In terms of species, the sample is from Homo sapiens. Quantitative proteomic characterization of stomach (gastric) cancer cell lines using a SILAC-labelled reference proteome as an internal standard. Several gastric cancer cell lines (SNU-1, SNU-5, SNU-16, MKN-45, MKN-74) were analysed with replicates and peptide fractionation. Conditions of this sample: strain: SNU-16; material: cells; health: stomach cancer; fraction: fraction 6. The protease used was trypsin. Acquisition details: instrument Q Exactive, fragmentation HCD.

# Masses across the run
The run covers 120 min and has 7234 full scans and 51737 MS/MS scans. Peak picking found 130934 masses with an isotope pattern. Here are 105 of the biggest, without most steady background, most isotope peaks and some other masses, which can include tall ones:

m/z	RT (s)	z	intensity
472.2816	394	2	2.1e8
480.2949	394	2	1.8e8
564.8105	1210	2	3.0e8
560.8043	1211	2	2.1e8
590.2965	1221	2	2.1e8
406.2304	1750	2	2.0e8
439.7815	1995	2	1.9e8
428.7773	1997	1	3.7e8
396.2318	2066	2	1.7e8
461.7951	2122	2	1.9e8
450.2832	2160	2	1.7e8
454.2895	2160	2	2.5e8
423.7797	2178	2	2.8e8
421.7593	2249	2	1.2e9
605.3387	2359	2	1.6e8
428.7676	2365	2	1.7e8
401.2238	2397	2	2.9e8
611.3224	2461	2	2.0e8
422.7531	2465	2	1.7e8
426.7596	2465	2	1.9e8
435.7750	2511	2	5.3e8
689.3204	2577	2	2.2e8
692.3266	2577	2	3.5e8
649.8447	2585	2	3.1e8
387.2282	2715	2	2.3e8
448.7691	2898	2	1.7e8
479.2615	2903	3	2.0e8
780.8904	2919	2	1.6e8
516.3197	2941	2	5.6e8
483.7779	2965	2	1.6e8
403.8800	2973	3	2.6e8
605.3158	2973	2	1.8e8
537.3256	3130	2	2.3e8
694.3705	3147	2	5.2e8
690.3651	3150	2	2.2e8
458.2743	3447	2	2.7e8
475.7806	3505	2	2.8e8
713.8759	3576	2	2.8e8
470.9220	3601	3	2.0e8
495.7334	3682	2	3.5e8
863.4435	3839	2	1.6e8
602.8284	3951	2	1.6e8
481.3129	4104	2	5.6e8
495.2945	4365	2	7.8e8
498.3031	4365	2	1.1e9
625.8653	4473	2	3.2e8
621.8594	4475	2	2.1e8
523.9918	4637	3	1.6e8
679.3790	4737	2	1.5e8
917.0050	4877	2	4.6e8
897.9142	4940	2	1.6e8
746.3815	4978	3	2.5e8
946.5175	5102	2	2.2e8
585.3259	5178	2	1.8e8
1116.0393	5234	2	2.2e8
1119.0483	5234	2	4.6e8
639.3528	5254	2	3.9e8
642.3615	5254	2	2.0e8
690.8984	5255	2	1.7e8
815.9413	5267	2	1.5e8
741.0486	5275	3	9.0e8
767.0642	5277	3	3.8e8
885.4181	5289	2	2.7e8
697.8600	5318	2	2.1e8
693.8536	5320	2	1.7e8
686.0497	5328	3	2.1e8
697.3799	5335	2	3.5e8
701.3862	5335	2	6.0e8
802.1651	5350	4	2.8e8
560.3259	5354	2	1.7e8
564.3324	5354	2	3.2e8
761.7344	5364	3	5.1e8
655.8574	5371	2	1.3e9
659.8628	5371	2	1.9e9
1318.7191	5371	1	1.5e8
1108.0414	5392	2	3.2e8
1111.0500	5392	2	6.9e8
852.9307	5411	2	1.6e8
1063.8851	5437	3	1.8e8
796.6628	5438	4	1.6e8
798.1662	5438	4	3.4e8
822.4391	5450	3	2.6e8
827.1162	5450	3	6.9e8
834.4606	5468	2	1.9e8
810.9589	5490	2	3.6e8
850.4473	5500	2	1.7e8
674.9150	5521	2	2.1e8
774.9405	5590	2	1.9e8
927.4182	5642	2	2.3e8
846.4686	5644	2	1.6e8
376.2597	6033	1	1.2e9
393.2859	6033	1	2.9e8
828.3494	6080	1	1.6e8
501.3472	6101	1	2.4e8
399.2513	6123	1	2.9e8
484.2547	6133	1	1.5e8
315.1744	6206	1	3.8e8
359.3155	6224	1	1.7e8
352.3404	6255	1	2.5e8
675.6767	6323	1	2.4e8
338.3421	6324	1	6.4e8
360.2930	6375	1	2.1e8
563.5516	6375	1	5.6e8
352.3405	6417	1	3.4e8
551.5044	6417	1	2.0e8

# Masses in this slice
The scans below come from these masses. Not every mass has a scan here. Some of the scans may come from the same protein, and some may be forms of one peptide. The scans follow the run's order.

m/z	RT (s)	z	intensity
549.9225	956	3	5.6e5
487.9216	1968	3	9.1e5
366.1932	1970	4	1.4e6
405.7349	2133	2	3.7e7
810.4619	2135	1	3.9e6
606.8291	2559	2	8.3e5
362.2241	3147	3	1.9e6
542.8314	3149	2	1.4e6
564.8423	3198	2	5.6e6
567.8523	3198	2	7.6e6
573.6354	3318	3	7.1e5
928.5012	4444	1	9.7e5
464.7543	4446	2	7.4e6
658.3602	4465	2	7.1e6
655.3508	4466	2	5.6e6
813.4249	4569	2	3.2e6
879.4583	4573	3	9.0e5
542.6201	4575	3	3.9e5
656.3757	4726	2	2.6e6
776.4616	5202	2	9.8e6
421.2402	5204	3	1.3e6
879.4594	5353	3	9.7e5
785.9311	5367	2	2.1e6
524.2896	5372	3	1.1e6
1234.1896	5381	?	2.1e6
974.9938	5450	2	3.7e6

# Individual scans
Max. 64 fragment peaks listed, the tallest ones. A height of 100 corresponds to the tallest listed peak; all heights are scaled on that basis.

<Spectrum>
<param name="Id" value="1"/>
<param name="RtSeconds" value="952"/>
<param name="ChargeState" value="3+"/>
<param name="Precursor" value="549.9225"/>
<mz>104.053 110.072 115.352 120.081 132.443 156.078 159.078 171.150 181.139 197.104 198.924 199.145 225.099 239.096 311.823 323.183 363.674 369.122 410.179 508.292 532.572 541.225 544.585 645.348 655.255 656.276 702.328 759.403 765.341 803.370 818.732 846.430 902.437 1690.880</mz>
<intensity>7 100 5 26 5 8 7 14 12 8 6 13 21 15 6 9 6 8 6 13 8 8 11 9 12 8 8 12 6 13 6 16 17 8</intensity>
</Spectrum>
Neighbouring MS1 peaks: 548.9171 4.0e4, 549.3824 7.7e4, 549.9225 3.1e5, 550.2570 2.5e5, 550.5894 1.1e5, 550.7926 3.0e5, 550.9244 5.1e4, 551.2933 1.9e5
Fragment ions: y1+ +R[Label:13C(6)] = 181.139, y4+ +NNV = 508.292, y5+ +H = 645.348, y5++ = 323.183, y6+ +N = 759.403, y7+ +S = 846.430, b2+ +HS = 225.099, b4+ +AN = 410.179, b5+ +M = 541.225, b6+ +N = 655.255, a2+ = 197.104, internal SA = 159.078, Imm-M = 104.053, Imm-H = 110.072, Imm-F = 120.081
Possible identities: {"HSANMNFSNHNNVR[Label:13C(6)]": 0.99}
Source protein: Erbin (ERBIN, Q96RT1)

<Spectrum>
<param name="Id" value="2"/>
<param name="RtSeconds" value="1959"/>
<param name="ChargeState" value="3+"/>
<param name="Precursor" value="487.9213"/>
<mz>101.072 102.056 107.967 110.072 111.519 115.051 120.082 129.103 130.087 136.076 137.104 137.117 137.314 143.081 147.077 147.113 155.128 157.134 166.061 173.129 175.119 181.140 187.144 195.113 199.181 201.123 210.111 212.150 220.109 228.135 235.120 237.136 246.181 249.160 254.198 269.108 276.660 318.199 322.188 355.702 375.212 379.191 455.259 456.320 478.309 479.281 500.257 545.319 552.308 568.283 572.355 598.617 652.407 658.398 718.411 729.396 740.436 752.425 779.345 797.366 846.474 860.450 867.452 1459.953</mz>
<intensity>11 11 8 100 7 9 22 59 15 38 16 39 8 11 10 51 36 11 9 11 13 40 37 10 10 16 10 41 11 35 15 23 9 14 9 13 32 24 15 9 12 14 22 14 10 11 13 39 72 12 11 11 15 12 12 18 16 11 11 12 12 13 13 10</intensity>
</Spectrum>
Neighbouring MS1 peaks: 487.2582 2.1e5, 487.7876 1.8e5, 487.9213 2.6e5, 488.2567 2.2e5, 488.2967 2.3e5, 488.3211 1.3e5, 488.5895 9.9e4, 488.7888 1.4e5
Fragment ions: y1+ +R[Label:13C(6)] = 181.140, y2+ +H = 318.199, y3+ +H = 455.259, y4+ +P = 552.308, y4++ = 276.660, y6+ +SI = 752.425, y7+ +D = 867.452, y9++ +HM = 568.283, y9+++ = 379.191, b2+ +LN = 228.135, b7+ = 797.366, b7-H2O+ = 779.345, Imm-H = 110.072
Possible identities: {"LNVHMDSIPHHR[Label:13C(6)]": 0.99}
Source protein: Thioredoxin reductase-like selenoprotein T (SELENOT, P62341)

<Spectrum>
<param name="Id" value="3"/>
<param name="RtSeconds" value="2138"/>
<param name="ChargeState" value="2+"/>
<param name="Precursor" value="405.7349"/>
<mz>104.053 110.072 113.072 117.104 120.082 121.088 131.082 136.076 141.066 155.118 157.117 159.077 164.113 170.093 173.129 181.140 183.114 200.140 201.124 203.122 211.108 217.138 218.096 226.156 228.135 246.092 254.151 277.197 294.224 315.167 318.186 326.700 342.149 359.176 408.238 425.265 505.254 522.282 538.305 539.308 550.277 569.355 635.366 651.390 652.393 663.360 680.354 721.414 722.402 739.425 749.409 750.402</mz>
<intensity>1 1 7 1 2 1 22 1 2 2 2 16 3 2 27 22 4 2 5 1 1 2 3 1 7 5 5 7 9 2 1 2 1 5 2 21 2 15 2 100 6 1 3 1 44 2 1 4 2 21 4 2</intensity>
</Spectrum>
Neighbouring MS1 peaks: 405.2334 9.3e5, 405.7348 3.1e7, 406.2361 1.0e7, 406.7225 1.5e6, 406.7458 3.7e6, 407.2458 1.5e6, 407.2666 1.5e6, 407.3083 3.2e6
Fragment ions: y1+ +R[Label:13C(6)] = 181.140, y2+ +L = 294.224, y3+ +M = 425.265, y4+ +N = 539.308, y5+ +I = 652.393, y5++ = 326.700, y6+ +S = 739.425, b2+ +AS = 159.077, y1-NH3+ = 164.113, y2-NH3+ = 277.197, y3-NH3+ = 408.238, y4-NH3+ = 522.282, y5-NH3+ = 635.366, y5-NH3++ = 318.186, y6-H2O+ = 721.414, y6-NH3+ = 722.402, b2-H2O+ = 141.066, b3-H2O+ = 254.151, a2+ = 131.082, internal SI-CO = 173.129, internal SI-H2O = 183.114, internal IN-CO = 200.140, internal SI = 201.124, internal NM-CO = 218.096, internal IN = 228.135, internal NM = 246.092, internal SIN = 315.167, internal INM = 359.176, Imm-M = 104.053
Possible identities: {"ASINMLR[Label:13C(6)]": 0.99}
Source protein: Large ribosomal subunit protein uL30 (RPL7, P18124)

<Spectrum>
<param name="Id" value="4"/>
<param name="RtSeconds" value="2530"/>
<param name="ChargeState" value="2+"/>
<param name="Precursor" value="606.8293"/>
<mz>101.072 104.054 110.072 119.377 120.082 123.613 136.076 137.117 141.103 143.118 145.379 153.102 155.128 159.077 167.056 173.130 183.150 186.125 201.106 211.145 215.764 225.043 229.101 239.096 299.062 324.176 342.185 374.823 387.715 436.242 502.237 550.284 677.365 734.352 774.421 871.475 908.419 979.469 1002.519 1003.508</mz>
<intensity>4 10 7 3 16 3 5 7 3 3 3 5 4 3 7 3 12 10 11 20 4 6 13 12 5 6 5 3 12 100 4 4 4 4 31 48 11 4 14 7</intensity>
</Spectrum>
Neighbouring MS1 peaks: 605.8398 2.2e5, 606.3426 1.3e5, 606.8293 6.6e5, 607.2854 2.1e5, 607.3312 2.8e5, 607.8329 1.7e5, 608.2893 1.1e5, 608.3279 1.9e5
Fragment ions: y6+ = 677.365, y7+ +P = 774.421, y7++ = 387.715, y8+ +P = 871.475, y8++ = 436.242, y9+ +M = 1002.519, y10++ +P = 550.284, b2+ +IP = 211.145, b3+ +M = 342.185, b3-H2O+ = 324.176, a2+ = 183.150, internal PM-CO = 201.106, internal PM = 229.101, Imm-Q = 101.072, Imm-M = 104.054
Possible identities: {"IPMPPSSPQPR[Label:13C(6)]": 0.99}
Source protein: RelA-associated inhibitor (PPP1R13L, Q8WUF5)

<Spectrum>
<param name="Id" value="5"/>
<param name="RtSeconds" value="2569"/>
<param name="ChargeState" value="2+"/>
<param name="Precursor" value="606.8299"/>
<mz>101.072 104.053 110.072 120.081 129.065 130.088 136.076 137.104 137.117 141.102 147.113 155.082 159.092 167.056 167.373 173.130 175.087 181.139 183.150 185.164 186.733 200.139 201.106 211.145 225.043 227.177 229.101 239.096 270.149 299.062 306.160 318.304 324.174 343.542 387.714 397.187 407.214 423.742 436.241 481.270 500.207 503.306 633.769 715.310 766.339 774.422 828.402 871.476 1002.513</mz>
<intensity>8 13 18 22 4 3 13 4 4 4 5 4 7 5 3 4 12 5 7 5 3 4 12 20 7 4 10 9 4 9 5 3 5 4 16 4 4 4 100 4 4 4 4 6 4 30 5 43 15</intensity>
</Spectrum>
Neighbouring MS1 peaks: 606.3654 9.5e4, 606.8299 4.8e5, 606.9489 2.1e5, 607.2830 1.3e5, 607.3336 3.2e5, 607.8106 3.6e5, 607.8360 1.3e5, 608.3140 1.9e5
The same precursor as scan 4. The peaks in common include scan 4's b2+, y7+, y7++, y8+, y8++ and y9+.
Fragment ions: y1+ +R[Label:13C(6)] = 181.139, y4+ +PQP = 503.306, y7+ +PSS = 774.422, y7++ = 387.714, y8+ +P = 871.476, y8++ = 436.241, y9+ +M = 1002.513, b2+ +IP = 211.145, b3-H2O+ = 324.174, a2+ = 183.150, internal PM-CO = 201.106, internal PM = 229.101, Imm-Q = 101.072, Imm-M = 104.053
Possible identities: {"IPMPPSSPQPR[Label:13C(6)]": 0.99}
Source protein: RelA-associated inhibitor (PPP1R13L, Q8WUF5)

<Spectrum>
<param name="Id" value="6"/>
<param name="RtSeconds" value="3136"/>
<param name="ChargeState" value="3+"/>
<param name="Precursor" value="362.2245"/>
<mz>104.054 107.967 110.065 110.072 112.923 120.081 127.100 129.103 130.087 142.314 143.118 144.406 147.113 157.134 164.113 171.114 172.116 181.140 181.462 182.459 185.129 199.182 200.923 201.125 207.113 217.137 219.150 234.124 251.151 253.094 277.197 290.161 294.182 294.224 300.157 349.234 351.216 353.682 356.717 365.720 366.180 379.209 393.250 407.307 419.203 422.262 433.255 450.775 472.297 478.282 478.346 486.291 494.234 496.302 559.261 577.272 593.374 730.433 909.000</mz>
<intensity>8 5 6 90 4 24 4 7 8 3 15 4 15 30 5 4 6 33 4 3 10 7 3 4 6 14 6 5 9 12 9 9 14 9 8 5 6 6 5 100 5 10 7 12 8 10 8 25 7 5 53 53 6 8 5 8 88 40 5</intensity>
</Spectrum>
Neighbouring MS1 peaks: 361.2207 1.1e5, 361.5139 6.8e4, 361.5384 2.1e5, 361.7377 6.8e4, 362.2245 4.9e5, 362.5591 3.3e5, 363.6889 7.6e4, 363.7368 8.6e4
Fragment ions: y1+ +R[Label:13C(6)] = 181.140, y2+ +L = 294.224, y3+ +I = 407.307, y4+ +A = 478.346, y5+ +D = 593.374, y6+ +H = 730.433, y6++ = 365.720, y7++ +L = 422.262, y8++ +G = 450.775, y9++ +A = 486.291, b2+ +LA = 185.129, y1-NH3+ = 164.113, y2-NH3+ = 277.197, y6-H2O++ = 356.717, a2+ = 157.134, internal GL-CO = 143.118, internal GL = 171.114, internal LH = 251.151, internal HD = 253.094, internal DAI = 300.157, internal LHD = 366.180, internal AGLH = 379.209, Imm-H = 110.072
Possible identities: {"LAGLHDAILR[Label:13C(6)]": 0.99}
Source protein: Iron-sulfur clusters transporter ABCB7, mitochondrial (ABCB7, O75027)

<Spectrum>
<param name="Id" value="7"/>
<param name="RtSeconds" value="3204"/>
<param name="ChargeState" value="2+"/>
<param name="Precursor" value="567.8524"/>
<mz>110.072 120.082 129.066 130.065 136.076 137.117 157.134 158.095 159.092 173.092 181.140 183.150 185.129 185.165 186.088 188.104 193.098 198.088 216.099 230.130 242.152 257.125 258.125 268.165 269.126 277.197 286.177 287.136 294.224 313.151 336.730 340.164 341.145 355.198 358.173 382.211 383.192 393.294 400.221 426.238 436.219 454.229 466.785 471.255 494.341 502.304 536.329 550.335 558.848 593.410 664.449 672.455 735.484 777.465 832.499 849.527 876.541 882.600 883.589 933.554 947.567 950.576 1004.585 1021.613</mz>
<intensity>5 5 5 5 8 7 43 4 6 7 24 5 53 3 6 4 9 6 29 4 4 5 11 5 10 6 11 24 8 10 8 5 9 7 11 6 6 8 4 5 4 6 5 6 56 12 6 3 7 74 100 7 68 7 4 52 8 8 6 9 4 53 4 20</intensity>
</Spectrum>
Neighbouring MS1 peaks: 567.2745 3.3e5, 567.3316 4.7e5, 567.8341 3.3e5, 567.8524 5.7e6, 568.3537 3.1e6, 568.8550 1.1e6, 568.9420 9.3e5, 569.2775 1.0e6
Fragment ions: y1+ +R[Label:13C(6)] = 181.140, y2+ +L = 294.224, y3+ +V = 393.294, y4+ +T = 494.341, y5+ +V = 593.410, y6+ +A = 664.449, y7+ +A = 735.484, y8+ +N = 849.527, y9+ +T = 950.576, y10+ +A = 1021.613, b2+ +LA = 185.129, b3+ +T = 286.177, b4+ +N = 400.221, b5+ +A = 471.255, y2-NH3+ = 277.197, y8-NH3+ = 832.499, y9-NH3+ = 933.554, y9-H2O++ = 466.785, y10-NH3+ = 1004.585, y10-H2O++ = 502.304, b3-H2O+ = 268.165, b4-H2O+ = 382.211, b4-NH3+ = 383.192, b5-NH3+ = 454.229, a2+ = 157.134, precursor-H2O++ = 558.848, internal AT = 173.092, internal NA = 186.088, internal TN-CO = 188.104, internal TN-H2O = 198.088, internal TN = 216.099, internal AAV = 242.152, internal NAA = 257.125, internal ATN-H2O = 269.126, internal ATN = 287.136, internal ATNA = 358.173
Possible identities: {"LATNAAVTVLR[Label:13C(6)]": 0.99}
Source protein: T-complex protein 1 subunit theta (CCT8, P50990)

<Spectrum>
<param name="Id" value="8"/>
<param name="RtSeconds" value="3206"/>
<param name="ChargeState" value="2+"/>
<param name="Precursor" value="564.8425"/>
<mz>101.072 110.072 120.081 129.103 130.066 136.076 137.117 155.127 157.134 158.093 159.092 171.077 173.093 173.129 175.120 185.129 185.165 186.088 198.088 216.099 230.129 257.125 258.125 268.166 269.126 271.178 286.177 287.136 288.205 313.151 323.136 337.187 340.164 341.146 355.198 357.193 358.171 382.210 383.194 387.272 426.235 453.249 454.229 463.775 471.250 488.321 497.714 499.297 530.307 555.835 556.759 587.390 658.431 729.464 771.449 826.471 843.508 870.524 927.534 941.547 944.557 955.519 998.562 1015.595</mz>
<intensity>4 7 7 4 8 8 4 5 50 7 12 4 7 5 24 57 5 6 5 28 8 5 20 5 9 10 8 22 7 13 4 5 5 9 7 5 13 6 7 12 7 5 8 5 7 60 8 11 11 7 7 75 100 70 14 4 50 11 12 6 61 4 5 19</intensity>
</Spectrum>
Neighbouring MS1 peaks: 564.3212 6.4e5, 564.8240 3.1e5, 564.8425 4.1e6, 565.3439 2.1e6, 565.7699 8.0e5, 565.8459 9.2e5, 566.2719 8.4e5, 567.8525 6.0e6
Relative to scan 7, the neutral mass is about 6.02 Da lighter. Recurring here: that scan's b2+ and b3+. Moved by the same mass: scan 7's y1+ to 175.120, y2+ to 288.205, y3+ to 387.272, y4+ to 488.321, y5+ to 587.390.
Fragment ions: y1+ +R = 175.120, y2+ +L = 288.205, y3+ +V = 387.272, y4+ +T = 488.321, y5+ +V = 587.390, y6+ +A = 658.431, y7+ +A = 729.464, y8+ +N = 843.508, y9+ +T = 944.557, y10+ +A = 1015.595, b2+ +LA = 185.129, b3+ +T = 286.177, y1-NH3+ = 158.093, y2-NH3+ = 271.178, y9-NH3+ = 927.534, y9-H2O++ = 463.775, y10-NH3+ = 998.562, y10-H2O++ = 499.297, b3-H2O+ = 268.166, b4-H2O+ = 382.210, b4-NH3+ = 383.194, b5-H2O+ = 453.249, b5-NH3+ = 454.229, a2+ = 157.134, precursor-H2O++ = 555.835, internal AT = 173.093, internal NA = 186.088, internal TN-H2O = 198.088, internal TN = 216.099, internal NAA = 257.125, internal ATN-H2O = 269.126, internal ATN = 287.136, internal ATNA = 358.171
Possible identities: {"LATNAAVTVLR": 0.99}
Source protein: T-complex protein 1 subunit theta (CCT8, P50990)

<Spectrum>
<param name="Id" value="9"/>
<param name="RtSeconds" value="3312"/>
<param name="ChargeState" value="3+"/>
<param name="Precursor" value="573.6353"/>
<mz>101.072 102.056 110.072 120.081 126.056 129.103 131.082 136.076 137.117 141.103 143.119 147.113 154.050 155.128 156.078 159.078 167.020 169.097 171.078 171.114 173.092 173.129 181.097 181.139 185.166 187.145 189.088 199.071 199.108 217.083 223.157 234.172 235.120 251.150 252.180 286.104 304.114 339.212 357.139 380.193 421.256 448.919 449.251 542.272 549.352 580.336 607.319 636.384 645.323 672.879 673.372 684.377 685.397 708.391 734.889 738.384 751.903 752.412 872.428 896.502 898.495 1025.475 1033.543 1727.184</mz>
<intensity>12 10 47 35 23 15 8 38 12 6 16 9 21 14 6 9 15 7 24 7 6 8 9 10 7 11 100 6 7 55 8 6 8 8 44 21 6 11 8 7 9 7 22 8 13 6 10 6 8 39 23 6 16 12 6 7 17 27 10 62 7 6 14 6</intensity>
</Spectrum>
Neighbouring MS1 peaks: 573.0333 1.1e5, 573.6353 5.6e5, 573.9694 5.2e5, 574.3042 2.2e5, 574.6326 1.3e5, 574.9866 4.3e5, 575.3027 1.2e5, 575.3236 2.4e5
Fragment ions: y1+ +K[Label:13C(6)15N(2)] = 155.128, y2+ +P = 252.180, y3+ +S = 339.212, y5+ +PL = 549.352, y6+ +S = 636.384, y8+ +PY = 896.502, y9+ +H = 1033.543, y12++ +PTL = 672.879, y13++ +A = 708.391, y14++ +S = 751.903, b2+ +SE = 217.083, b3+ +S = 304.114, y1-H2O+ = 137.117, b2-H2O+ = 199.071, b3-H2O+ = 286.104, b4-H2O+ = 357.139, a2+ = 189.088, internal SA-CO = 131.082, internal AP-CO = 141.103, internal SA = 159.078, internal AP = 169.097, internal PT-CO = 171.114, internal PT-H2O = 181.097, internal PT = 199.108, internal LH-CO = 223.157, internal HP = 235.120, internal LH = 251.150, internal PTLH = 449.251, internal PYSPLS = 645.323, Imm-E = 102.056, Imm-H = 110.072, Imm-Y = 136.076
Possible identities: {"SESAPTLHPYSPLSPK[Label:13C(6)15N(2)]": 0.99}
Source protein: RelA-associated inhibitor (PPP1R13L, Q8WUF5)

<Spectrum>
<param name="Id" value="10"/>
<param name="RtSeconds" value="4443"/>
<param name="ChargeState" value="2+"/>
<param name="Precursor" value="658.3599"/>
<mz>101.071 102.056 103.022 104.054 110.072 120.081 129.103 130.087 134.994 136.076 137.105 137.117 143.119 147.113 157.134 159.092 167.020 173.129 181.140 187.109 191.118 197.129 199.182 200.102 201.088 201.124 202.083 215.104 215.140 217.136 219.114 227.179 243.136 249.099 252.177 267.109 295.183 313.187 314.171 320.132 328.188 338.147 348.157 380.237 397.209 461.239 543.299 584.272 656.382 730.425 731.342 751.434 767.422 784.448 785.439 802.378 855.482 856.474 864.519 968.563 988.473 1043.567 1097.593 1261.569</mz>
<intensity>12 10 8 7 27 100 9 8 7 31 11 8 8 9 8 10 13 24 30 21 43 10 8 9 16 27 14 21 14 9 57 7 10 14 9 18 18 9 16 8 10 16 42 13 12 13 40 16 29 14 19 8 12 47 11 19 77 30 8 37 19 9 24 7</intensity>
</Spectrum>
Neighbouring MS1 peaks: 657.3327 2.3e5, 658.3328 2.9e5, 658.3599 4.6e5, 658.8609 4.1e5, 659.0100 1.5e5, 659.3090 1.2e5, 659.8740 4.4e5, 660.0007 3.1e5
Fragment ions: y1+ +R[Label:13C(6)] = 181.140, y3+ +AQ = 380.237, y4+ +Y = 543.299, y5+ +I = 656.382, y6+ +Q = 784.448, y7+ +A = 855.482, y8+ +L = 968.563, y9+ +E = 1097.593, b2+ +FA = 219.114, b3+ +E = 348.157, b4+ +L = 461.239, y6-NH3+ = 767.422, a2+ = 191.118, internal AQ = 200.102, internal AE = 201.088, internal EL-CO = 215.140, internal EL = 243.136, internal LAQ = 313.187, internal AEL = 314.171, Imm-Q = 101.071, Imm-E = 102.056, Imm-F = 120.081, Imm-Y = 136.076
Possible identities: {"FAELAQIYAQR[Label:13C(6)]": 0.99}
Source protein: Omega-amidase NIT2 (NIT2, Q9NQR4)

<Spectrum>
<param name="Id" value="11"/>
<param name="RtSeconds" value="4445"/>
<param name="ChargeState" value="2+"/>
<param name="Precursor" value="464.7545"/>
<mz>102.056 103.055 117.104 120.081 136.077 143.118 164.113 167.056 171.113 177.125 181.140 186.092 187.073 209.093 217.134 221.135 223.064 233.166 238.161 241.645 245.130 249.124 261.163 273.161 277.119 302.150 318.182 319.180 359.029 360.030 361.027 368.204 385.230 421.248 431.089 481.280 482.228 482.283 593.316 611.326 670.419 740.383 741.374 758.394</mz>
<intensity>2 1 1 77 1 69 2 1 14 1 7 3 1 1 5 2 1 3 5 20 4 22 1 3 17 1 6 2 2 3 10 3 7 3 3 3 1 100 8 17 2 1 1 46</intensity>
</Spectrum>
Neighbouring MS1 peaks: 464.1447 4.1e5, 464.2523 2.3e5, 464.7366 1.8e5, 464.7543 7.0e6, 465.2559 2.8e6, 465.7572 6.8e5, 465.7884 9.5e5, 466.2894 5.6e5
Fragment ions: y1+ +R[Label:13C(6)] = 181.140, y2+ +G = 238.161, y3+ +F = 385.230, y4+ +P = 482.283, y4++ = 241.645, y5+ +E = 611.326, y6+ +F = 758.394, b2+ +GI = 171.113, b3+ +F = 318.182, y1-NH3+ = 164.113, y2-NH3+ = 221.135, y3-NH3+ = 368.204, y5-H2O+ = 593.316, y6-H2O+ = 740.383, y6-NH3+ = 741.374, a2+ = 143.118, internal PF-CO = 217.134, internal IF-CO = 233.166, internal PF = 245.130, internal FE-CO = 249.124, internal IF = 261.163, internal FE = 277.119, internal PFG = 302.150, Imm-E = 102.056, Imm-F = 120.081
Possible identities: {"GIFEPFGR[Label:13C(6)]": 0.99}
Source protein: RNA-binding protein 39 (RBM39, Q14498)

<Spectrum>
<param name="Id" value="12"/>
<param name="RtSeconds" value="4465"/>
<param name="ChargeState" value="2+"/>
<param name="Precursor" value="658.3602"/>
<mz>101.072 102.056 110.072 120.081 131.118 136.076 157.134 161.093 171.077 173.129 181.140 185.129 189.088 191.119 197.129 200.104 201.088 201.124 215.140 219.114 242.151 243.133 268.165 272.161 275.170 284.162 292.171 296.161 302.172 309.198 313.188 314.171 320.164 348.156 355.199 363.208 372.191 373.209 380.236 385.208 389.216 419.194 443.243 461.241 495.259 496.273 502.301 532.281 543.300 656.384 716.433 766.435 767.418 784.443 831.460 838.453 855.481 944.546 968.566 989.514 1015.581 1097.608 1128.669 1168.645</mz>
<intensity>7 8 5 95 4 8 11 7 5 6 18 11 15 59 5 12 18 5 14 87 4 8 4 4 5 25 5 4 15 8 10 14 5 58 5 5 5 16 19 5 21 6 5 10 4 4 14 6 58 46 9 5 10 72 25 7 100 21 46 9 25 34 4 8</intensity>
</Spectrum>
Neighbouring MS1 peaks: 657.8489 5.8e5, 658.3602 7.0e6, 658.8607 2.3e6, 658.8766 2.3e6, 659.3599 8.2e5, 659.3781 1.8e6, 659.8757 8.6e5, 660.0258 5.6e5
The same precursor as scan 10 and at about the same time. Recurring here: scan 10's y1+, y3+, y4+, y5+, y6+, y7+, y8+ and y9+.
Fragment ions: y1+ +R[Label:13C(6)] = 181.140, y2+ +Q = 309.198, y3+ +A = 380.236, y4+ +Y = 543.300, y5+ +I = 656.384, y6+ +Q = 784.443, y7+ +A = 855.481, y8+ +L = 968.566, y9+ +E = 1097.608, y10+ +A = 1168.645, b2+ +FA = 219.114, b3+ +E = 348.156, b4+ +L = 461.241, b5+ +A = 532.281, y2-NH3+ = 292.171, y3-NH3+ = 363.208, y6-NH3+ = 767.418, y7-NH3+ = 838.453, b9-H2O+ = 989.514, a2+ = 191.119, a3+ = 320.164, internal LA-CO = 157.134, internal LA = 185.129, internal AQ = 200.104, internal AE = 201.088, internal EL-CO = 215.140, internal QI = 242.151, internal EL = 243.133, internal AEL-H2O = 296.161, internal LAQ = 313.188, internal AEL = 314.171, internal AELA = 385.208, Imm-Q = 101.072, Imm-E = 102.056, Imm-F = 120.081, Imm-Y = 136.076
Possible identities: {"FAELAQIYAQR[Label:13C(6)]": 0.99}
Source protein: Omega-amidase NIT2 (NIT2, Q9NQR4)

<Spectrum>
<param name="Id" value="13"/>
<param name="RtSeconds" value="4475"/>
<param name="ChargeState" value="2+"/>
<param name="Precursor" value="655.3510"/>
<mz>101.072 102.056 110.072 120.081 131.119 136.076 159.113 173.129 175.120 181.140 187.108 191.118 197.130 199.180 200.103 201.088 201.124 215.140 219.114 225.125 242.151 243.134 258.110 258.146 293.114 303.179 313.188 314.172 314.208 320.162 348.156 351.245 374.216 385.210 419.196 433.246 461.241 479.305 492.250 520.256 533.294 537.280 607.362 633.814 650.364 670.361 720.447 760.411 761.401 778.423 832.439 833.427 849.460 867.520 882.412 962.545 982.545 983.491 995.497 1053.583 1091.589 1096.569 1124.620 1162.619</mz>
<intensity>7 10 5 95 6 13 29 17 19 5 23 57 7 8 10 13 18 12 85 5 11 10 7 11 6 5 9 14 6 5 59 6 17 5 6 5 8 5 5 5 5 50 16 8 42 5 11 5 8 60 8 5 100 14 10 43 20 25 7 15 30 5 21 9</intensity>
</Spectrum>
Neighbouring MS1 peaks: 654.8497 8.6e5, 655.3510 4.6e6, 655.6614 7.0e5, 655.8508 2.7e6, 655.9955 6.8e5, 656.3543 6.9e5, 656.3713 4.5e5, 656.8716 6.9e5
Relative to scan 10, the neutral mass is about 6.02 Da lighter. Recurring here: scan 10's b2+, b3+ and b4+. Shifted by that mass: that scan's y1+ to 175.120, y3+ to 374.216, y4+ to 537.280, y5+ to 650.364, y6+ to 778.423.
Fragment ions: y1+ +R = 175.120, y2+ +Q = 303.179, y3+ +A = 374.216, y4+ +Y = 537.280, y5+ +I = 650.364, y6+ +Q = 778.423, y7+ +A = 849.460, y8+ +L = 962.545, y9+ +E = 1091.589, y10+ +A = 1162.619, b2+ +FA = 219.114, b3+ +E = 348.156, b4+ +L = 461.241, y4-NH3+ = 520.256, y6-NH3+ = 761.401, y7-NH3+ = 832.439, a2+ = 191.118, a3+ = 320.162, a4+ = 433.246, internal AQ = 200.103, internal AE = 201.088, internal EL-CO = 215.140, internal EL-H2O = 225.125, internal QI = 242.151, internal EL = 243.134, internal LAQ = 313.188, internal AEL = 314.172, internal AELA = 385.210, Imm-Q = 101.072, Imm-E = 102.056, Imm-F = 120.081, Imm-Y = 136.076
Possible identities: {"FAELAQIYAQR": 0.99}
Source protein: Omega-amidase NIT2 (NIT2, Q9NQR4)

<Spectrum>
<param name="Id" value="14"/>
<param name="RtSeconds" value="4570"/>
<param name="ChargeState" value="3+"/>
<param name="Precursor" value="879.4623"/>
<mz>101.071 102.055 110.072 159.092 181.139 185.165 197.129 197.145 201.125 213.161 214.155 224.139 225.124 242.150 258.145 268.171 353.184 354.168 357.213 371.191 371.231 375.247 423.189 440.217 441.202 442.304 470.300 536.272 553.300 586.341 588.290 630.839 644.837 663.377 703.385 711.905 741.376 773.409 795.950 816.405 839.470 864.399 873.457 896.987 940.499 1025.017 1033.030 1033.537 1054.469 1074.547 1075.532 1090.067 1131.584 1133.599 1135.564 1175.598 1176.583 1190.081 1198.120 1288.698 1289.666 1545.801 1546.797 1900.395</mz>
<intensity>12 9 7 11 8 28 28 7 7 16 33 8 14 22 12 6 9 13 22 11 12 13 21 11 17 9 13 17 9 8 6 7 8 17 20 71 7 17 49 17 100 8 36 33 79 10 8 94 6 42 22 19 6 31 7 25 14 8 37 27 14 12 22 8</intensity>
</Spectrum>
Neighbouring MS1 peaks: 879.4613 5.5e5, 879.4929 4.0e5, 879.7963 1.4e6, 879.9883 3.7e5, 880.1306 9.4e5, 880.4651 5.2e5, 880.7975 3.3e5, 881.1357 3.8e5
Fragment ions: y1+ +R[Label:13C(6)] = 181.139, y3+ +PP = 375.247, y11++ = 586.341, y13++ +PG = 663.377, y14++ +P = 711.905, y16++ +PA = 795.950, y17++ +S = 839.470, y18++ +D = 896.987, y19++ +S = 940.499, y20++ +W = 1033.537, y21++ +L = 1090.067, y22++ +S = 1133.599, y23++ +E = 1198.120, b2+ +QL = 242.150, b3+ +E = 371.191, b22++ = 1131.584, y14-NH3++ = 703.385, y20-NH3++ = 1025.017, b2-H2O+ = 224.139, b2-NH3+ = 225.124, b3-H2O+ = 353.184, b3-NH3+ = 354.168, b4-H2O+ = 440.217, b4-NH3+ = 441.202, b5-H2O+ = 553.300, a1+ = 101.071, a2+ = 214.155, precursor-H2O+++ = 873.457, internal SL = 201.125, Imm-E = 102.055, Imm-W = 159.092
Possible identities: {"QLESLWSDSPAPPGPQAGPPSR[Label:13C(6)]PPR[Label:13C(6)]": 0.99}
Source protein: RelA-associated inhibitor (PPP1R13L, Q8WUF5)

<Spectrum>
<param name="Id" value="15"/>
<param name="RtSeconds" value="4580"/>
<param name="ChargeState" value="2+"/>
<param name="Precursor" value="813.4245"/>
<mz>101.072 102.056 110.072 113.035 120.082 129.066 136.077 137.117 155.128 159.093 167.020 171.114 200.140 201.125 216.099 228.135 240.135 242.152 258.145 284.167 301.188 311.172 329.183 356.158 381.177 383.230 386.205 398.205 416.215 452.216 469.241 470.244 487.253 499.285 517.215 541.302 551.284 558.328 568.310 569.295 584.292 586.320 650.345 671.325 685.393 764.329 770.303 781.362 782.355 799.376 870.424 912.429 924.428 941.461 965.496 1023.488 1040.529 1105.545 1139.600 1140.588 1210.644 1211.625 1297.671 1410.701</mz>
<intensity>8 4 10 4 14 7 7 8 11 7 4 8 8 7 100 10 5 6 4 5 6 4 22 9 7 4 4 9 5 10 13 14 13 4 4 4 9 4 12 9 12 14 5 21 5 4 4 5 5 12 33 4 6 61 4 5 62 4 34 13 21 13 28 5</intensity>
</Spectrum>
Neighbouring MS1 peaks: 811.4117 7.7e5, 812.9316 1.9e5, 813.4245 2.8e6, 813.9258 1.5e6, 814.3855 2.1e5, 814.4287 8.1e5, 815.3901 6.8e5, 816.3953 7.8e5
Fragment ions: y1+ +K[Label:13C(6)15N(2)] = 155.128, y2+ +E = 284.167, y3+ +W = 470.244, y4+ +N = 584.292, y5+ +S = 671.325, y6+ +Q = 799.376, y7+ +A = 870.424, y8+ +A = 941.461, y9+ +V = 1040.529, y10+ +V = 1139.600, y11+ +A = 1210.644, y12+ +S = 1297.671, b2+ +TN = 216.099, b3+ +L = 329.183, b4+ +S = 416.215, b5+ +A = 487.253, b6+ +V = 586.320, b7+ +V = 685.393, y1-H2O+ = 137.117, y6-NH3+ = 782.355, y8-NH3+ = 924.428, y9-NH3+ = 1023.488, b3-H2O+ = 311.172, b4-H2O+ = 398.205, b5-H2O+ = 469.241, b6-H2O+ = 568.310, b6-NH3+ = 569.295, a3+ = 301.188, a6+ = 558.328, internal AV = 171.114, internal NL-CO = 200.140, internal LS = 201.125, internal NL = 228.135, internal SAV-H2O = 240.135, internal VAA = 242.152, internal SAV = 258.145, internal NLSA = 386.205, Imm-Q = 101.072, Imm-E = 102.056, Imm-W = 159.093
Possible identities: {"TNLSAVVAAQSNWEK[Label:13C(6)15N(2)]": 0.99}
Source protein: Signal recognition particle subunit SRP72 (SRP72, O76094)

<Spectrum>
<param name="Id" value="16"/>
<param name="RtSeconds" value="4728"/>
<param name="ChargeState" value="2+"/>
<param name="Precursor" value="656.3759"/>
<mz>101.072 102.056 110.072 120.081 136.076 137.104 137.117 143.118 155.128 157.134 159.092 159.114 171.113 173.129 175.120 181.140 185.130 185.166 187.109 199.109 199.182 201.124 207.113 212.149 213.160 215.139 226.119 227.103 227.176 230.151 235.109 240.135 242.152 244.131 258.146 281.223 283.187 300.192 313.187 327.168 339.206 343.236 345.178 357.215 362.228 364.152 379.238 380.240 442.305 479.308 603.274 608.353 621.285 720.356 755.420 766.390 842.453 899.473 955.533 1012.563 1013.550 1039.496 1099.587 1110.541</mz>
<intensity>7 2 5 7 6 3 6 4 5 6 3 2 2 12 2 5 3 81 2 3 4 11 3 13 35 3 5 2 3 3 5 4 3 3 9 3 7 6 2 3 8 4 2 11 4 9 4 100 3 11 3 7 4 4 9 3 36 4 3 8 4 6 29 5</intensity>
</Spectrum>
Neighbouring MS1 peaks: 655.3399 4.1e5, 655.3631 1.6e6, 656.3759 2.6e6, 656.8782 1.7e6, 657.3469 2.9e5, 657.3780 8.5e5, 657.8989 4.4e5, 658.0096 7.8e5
Fragment ions: y1+ +K[Label:13C(6)15N(2)] = 155.128, y2+ +G = 212.149, y3+ +A = 283.187, y4+ +P = 380.240, y5+ +V = 479.308, y6+ +E = 608.353, y7+ +F = 755.420, y8+ +S = 842.453, y9+ +I = 955.533, y10+ +G = 1012.563, y11+ +S = 1099.587, b2+ +VL = 213.160, b3+ +S = 300.192, b4+ +G = 357.215, y1-H2O+ = 137.117, y4-H2O+ = 362.228, b4-H2O+ = 339.206, a2+ = 185.166, internal GI-CO = 143.118, internal GI = 171.113, internal LS-CO = 173.129, internal LS = 201.124, internal SF-CO = 207.113, internal PAG = 226.119, internal SF = 235.109, internal LSG-H2O = 240.135, internal LSG = 258.146, internal SGIS = 345.178, internal SFE = 364.152, Imm-E = 102.056, Imm-F = 120.081
Possible identities: {"VLSGISFEVPAGK[Label:13C(6)15N(2)]": 0.99}
Source protein: Iron-sulfur clusters transporter ABCB7, mitochondrial (ABCB7, O75027)

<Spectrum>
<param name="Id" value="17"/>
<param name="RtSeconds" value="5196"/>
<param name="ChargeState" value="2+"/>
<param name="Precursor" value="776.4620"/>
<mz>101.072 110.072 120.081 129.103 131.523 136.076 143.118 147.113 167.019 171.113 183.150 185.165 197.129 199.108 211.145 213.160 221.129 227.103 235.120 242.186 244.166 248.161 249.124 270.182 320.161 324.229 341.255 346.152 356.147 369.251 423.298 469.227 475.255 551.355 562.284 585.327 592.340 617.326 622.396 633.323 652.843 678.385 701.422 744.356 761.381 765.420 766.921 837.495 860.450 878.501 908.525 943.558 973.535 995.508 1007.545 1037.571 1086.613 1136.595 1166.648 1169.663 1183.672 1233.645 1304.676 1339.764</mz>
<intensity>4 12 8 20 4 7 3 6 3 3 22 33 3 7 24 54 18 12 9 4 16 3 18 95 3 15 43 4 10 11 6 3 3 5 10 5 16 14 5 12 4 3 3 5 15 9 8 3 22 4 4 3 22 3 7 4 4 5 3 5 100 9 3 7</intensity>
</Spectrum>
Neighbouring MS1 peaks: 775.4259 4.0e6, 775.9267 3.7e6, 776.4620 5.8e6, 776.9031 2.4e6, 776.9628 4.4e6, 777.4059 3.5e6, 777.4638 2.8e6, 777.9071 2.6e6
Fragment ions: y1+ +K = 147.113, y4+ +QAE = 475.255, y5+ +S = 562.284, y6+ +A = 633.323, y7+ +Q = 761.381, y8+ +V = 860.450, y9+ +I = 973.535, y10+ +I = 1086.613, y11+ +P = 1183.672, y11++ = 592.340, y13+ +GV = 1339.764, b2+ +VL = 213.160, b3+ +G = 270.182, b4+ +V = 369.251, y1-H2O+ = 129.103, y7-NH3+ = 744.356, y11-NH3+ = 1166.648, a2+ = 185.165, a3+ = 242.186, a4+ = 341.255, internal LG-CO = 143.118, internal LG = 171.113, internal PI-CO = 183.150, internal VP = 197.129, internal PI = 211.145, internal PII = 324.229, internal VPII = 423.298, internal PIIVQ = 551.355, internal PIIVQA = 622.396, Imm-Q = 101.072
Possible identities: {"VLGVPIIVQASQAEK": 0.99}
Source protein: RNA-binding protein 39 (RBM39, Q14498)

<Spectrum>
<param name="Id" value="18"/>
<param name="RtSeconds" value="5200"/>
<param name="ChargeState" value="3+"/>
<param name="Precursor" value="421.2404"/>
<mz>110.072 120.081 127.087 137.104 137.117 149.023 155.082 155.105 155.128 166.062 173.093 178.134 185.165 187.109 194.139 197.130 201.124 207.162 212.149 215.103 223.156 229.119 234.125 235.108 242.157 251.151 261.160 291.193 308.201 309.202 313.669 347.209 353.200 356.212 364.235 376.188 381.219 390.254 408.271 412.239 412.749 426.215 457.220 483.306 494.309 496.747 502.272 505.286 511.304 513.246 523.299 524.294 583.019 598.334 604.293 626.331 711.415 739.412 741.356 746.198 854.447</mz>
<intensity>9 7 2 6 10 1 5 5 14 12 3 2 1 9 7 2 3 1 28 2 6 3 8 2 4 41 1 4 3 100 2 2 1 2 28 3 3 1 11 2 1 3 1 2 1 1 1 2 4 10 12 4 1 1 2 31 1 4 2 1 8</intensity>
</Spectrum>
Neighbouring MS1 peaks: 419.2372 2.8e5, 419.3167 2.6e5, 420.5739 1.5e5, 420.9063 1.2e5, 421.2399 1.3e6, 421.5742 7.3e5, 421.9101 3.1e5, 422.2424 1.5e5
Fragment ions: y1+ +K[Label:13C(6)15N(2)] = 155.128, y2+ +G = 212.149, y3+ +P = 309.202, y3++ = 155.105, y4+ +V = 408.271, y5+ +D = 523.299, b2+ +IH = 251.151, b3+ +L = 364.235, b4+ +F = 511.304, b5+ +D = 626.331, b5++ = 313.669, b6+ +I = 739.412, b7+ +D = 854.447, y1-H2O+ = 137.117, y2-H2O+ = 194.139, y3-H2O+ = 291.193, y5-H2O+ = 505.286, a2+ = 223.156, a4+ = 483.306, a5+ = 598.334, internal PG-CO = 127.087, internal PG = 155.082, internal DV-CO = 187.109, internal VP = 197.130, internal DI-CO = 201.124, internal DV = 215.103, internal DI = 229.119, internal LF = 261.160, internal LFD = 376.188, internal HLFD = 513.246, Imm-H = 110.072, Imm-F = 120.081
Possible identities: {"IHLFDIDVPGK[Label:13C(6)15N(2)]": 0.99}
Source protein: Omega-amidase NIT2 (NIT2, Q9NQR4)

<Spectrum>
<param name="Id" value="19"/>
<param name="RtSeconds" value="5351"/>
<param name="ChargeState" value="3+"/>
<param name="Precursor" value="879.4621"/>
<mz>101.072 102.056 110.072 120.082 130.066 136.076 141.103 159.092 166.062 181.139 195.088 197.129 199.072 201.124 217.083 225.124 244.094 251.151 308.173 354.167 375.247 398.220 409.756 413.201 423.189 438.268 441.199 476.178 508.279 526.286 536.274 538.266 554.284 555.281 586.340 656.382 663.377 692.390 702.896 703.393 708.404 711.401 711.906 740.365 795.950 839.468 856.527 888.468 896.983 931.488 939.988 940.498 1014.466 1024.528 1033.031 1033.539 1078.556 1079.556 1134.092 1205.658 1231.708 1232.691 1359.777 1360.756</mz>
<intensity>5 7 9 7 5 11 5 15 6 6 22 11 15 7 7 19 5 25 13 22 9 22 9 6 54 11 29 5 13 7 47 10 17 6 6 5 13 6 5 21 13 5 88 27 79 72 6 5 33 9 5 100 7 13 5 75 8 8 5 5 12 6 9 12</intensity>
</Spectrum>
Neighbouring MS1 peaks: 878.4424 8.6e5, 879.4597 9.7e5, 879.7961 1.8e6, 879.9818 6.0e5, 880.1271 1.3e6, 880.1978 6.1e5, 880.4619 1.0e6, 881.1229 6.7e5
Same precursor as scan 14, but 13 min later. Recurring here: scan 14's y11++, y13++, y14++, y16++, y17++, y18++, y19++ and y20++.
Fragment ions: y1+ +R[Label:13C(6)] = 181.139, y3+ +PP = 375.247, y7++ = 409.756, y8++ +G = 438.268, y11++ +PQA = 586.340, y13++ +PG = 663.377, y14++ +P = 711.906, y16++ +PA = 795.950, y17++ +S = 839.468, y18++ +D = 896.983, y19++ +S = 940.498, y20++ +W = 1033.539, y14-H2O++ = 702.896, y14-NH3++ = 703.393, y18-NH3++ = 888.468, y19-H2O++ = 931.488, y20-H2O++ = 1024.528, b2-NH3+ = 225.124, b3-NH3+ = 354.167, b4-NH3+ = 441.199, b5-NH3+ = 554.284, b6-NH3+ = 740.365, a1+ = 101.072, internal ES-H2O = 199.072, internal SL = 201.124, internal ES = 217.083, internal WSDS = 476.178, Imm-E = 102.056, Imm-W = 159.092
Possible identities: {"QLESLWSDSPAPPGPQAGPPSR[Label:13C(6)]PPR[Label:13C(6)]": 0.99}
Source protein: RelA-associated inhibitor (PPP1R13L, Q8WUF5)

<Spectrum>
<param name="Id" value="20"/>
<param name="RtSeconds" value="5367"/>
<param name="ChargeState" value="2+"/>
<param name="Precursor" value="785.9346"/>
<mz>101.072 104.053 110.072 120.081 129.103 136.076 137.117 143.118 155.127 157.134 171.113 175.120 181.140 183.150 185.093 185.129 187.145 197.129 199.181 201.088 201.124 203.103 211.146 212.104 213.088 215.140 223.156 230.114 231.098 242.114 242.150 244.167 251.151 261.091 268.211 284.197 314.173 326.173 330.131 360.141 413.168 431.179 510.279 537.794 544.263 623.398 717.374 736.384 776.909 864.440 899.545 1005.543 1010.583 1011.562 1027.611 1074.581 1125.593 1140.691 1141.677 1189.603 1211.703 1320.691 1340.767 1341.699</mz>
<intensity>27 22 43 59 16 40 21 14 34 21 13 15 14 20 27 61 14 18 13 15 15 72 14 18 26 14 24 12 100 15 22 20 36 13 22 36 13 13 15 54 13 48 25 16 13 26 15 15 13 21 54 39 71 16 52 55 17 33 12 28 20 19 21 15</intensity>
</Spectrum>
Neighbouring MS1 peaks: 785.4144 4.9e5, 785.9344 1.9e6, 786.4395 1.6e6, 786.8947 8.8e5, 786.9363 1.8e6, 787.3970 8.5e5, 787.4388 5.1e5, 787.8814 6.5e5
Fragment ions: y1+ +K[Label:13C(6)15N(2)] = 155.127, y2+ +I = 268.211, y5+ +NQI = 623.398, y7+ +LY = 899.545, y8+ +Q = 1027.611, y9+ +L = 1140.691, y11+ +EA = 1340.767, b2+ +TE = 231.098, b3+ +E = 360.141, b4+ +A = 431.179, b5+ +L = 544.263, y1-H2O+ = 137.117, y8-NH3+ = 1010.583, b2-H2O+ = 213.088, b4-H2O+ = 413.168, a2+ = 203.103, internal AL-CO = 157.134, internal AL = 185.129, internal EA = 201.088, internal LQ = 242.150, internal EAL = 314.173, internal EEA = 330.131, Imm-Q = 101.072, Imm-Y = 136.076
Possible identities: {"TEEALQLYNQIIK[Label:13C(6)15N(2)]": 0.99}
Source protein: Signal recognition particle subunit SRP72 (SRP72, O76094)

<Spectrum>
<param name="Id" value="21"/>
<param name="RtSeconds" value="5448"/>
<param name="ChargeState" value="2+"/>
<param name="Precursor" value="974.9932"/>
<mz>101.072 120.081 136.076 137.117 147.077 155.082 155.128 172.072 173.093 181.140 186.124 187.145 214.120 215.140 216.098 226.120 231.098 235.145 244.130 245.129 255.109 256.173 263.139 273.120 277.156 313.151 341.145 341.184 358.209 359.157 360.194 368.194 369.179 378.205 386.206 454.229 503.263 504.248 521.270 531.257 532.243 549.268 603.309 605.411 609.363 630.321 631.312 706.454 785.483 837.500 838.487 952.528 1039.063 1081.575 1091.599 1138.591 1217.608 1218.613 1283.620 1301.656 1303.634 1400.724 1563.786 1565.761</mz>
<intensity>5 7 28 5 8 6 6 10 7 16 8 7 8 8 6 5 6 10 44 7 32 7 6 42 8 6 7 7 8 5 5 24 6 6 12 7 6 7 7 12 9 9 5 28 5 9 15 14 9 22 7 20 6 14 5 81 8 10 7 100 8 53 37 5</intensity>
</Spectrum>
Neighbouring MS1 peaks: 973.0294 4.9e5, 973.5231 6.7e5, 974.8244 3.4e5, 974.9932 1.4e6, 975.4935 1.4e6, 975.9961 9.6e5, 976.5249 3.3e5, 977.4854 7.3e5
Fragment ions: y1+ +R[Label:13C(6)] = 181.140, y5+ = 605.411, y6+ +T = 706.454, y7+ +M = 837.500, y8+ +D = 952.528, y9+ +E = 1081.575, y10+ +G = 1138.591, y11+ +Y = 1301.656, y12+ +V = 1400.724, y13+ +Y = 1563.786, b2+ +GN = 172.072, b3+ +T = 273.120, b4+ +L = 386.206, b5+ +Y = 549.268, b3-H2O+ = 255.109, b4-H2O+ = 368.194, b4-NH3+ = 369.179, b5-H2O+ = 531.257, b5-NH3+ = 532.243, b6-H2O+ = 630.321, b6-NH3+ = 631.312, a4+ = 358.209, a5+ = 521.270, internal TL-CO = 187.145, internal TL = 215.140, internal NT = 216.098, internal YV-CO = 235.145, internal YV = 263.139, internal LY = 277.156, internal TLY-H2O = 360.194, internal TLY = 378.205, Imm-Y = 136.076
Possible identities: {"GNTLYVYGEDMTPTLLR[Label:13C(6)]": 0.99}
Source protein: Negative elongation factor E (NELFE, P18615)

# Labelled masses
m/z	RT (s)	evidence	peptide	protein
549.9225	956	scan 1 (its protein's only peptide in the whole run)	HSANMNFSNHNNVR[Label:13C(6)]	ERBIN (rests on one peptide)
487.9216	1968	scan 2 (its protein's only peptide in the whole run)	LNVHMDSIPHHR[Label:13C(6)]	SELENOT (rests on one peptide)
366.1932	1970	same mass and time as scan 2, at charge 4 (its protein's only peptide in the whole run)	LNVHMDSIPHHR[Label:13C(6)]	SELENOT (rests on one peptide)
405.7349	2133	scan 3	ASINMLR[Label:13C(6)]	RPL7
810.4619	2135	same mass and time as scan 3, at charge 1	ASINMLR[Label:13C(6)]	RPL7
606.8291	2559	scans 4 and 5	IPMPPSSPQPR[Label:13C(6)]	PPP1R13L
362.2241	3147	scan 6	LAGLHDAILR[Label:13C(6)]	ABCB7
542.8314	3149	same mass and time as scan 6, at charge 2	LAGLHDAILR[Label:13C(6)]	ABCB7
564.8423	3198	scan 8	LATNAAVTVLR	CCT8
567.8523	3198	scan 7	LATNAAVTVLR[Label:13C(6)]	CCT8
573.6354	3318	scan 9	SESAPTLHPYSPLSPK[Label:13C(6)15N(2)]	PPP1R13L
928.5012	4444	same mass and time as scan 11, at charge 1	GIFEPFGR[Label:13C(6)]	RBM39
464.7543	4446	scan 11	GIFEPFGR[Label:13C(6)]	RBM39
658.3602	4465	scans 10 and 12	FAELAQIYAQR[Label:13C(6)]	NIT2
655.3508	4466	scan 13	FAELAQIYAQR	NIT2
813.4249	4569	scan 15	TNLSAVVAAQSNWEK[Label:13C(6)15N(2)]	SRP72
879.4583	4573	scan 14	QLESLWSDSPAPPGPQAGPPSR[Label:13C(6)]PPR[Label:13C(6)]	PPP1R13L
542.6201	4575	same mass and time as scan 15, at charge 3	TNLSAVVAAQSNWEK[Label:13C(6)15N(2)]	SRP72
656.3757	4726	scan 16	VLSGISFEVPAGK[Label:13C(6)15N(2)]	ABCB7
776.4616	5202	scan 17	VLGVPIIVQASQAEK	RBM39
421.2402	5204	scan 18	IHLFDIDVPGK[Label:13C(6)15N(2)]	NIT2
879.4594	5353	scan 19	QLESLWSDSPAPPGPQAGPPSR[Label:13C(6)]PPR[Label:13C(6)]	PPP1R13L
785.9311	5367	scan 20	TEEALQLYNQIIK[Label:13C(6)15N(2)]	SRP72
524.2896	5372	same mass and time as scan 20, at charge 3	TEEALQLYNQIIK[Label:13C(6)15N(2)]	SRP72
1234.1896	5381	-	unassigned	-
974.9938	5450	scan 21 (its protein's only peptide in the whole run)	GNTLYVYGEDMTPTLLR[Label:13C(6)]	NELFE (rests on one peptide)

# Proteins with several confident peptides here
- Scans 4, 5, 9, 14 and 19: 3 peptides of RelA-associated inhibitor (PPP1R13L, Q8WUF5). These scans cover residues 45-69, 100-115 and 352-362 of its 828 residues.
- Scans 6 and 16: 2 peptides of Iron-sulfur clusters transporter ABCB7, mitochondrial (ABCB7, O75027). These scans cover residues 487-499 and 584-593 of its 752 residues.
- Scans 10, 12, 13 and 18: 2 peptides of Omega-amidase NIT2 (NIT2, Q9NQR4). These scans cover residues 113-123 and 158-168 of its 276 residues.
- Scans 11 and 17: 2 peptides of RNA-binding protein 39 (RBM39, Q14498). These scans cover residues 218-232 and 268-275 of its 530 residues.
- Scans 15 and 20: 2 peptides of Signal recognition particle subunit SRP72 (SRP72, O76094). These scans cover residues 149-163 and 242-254 of its 671 residues.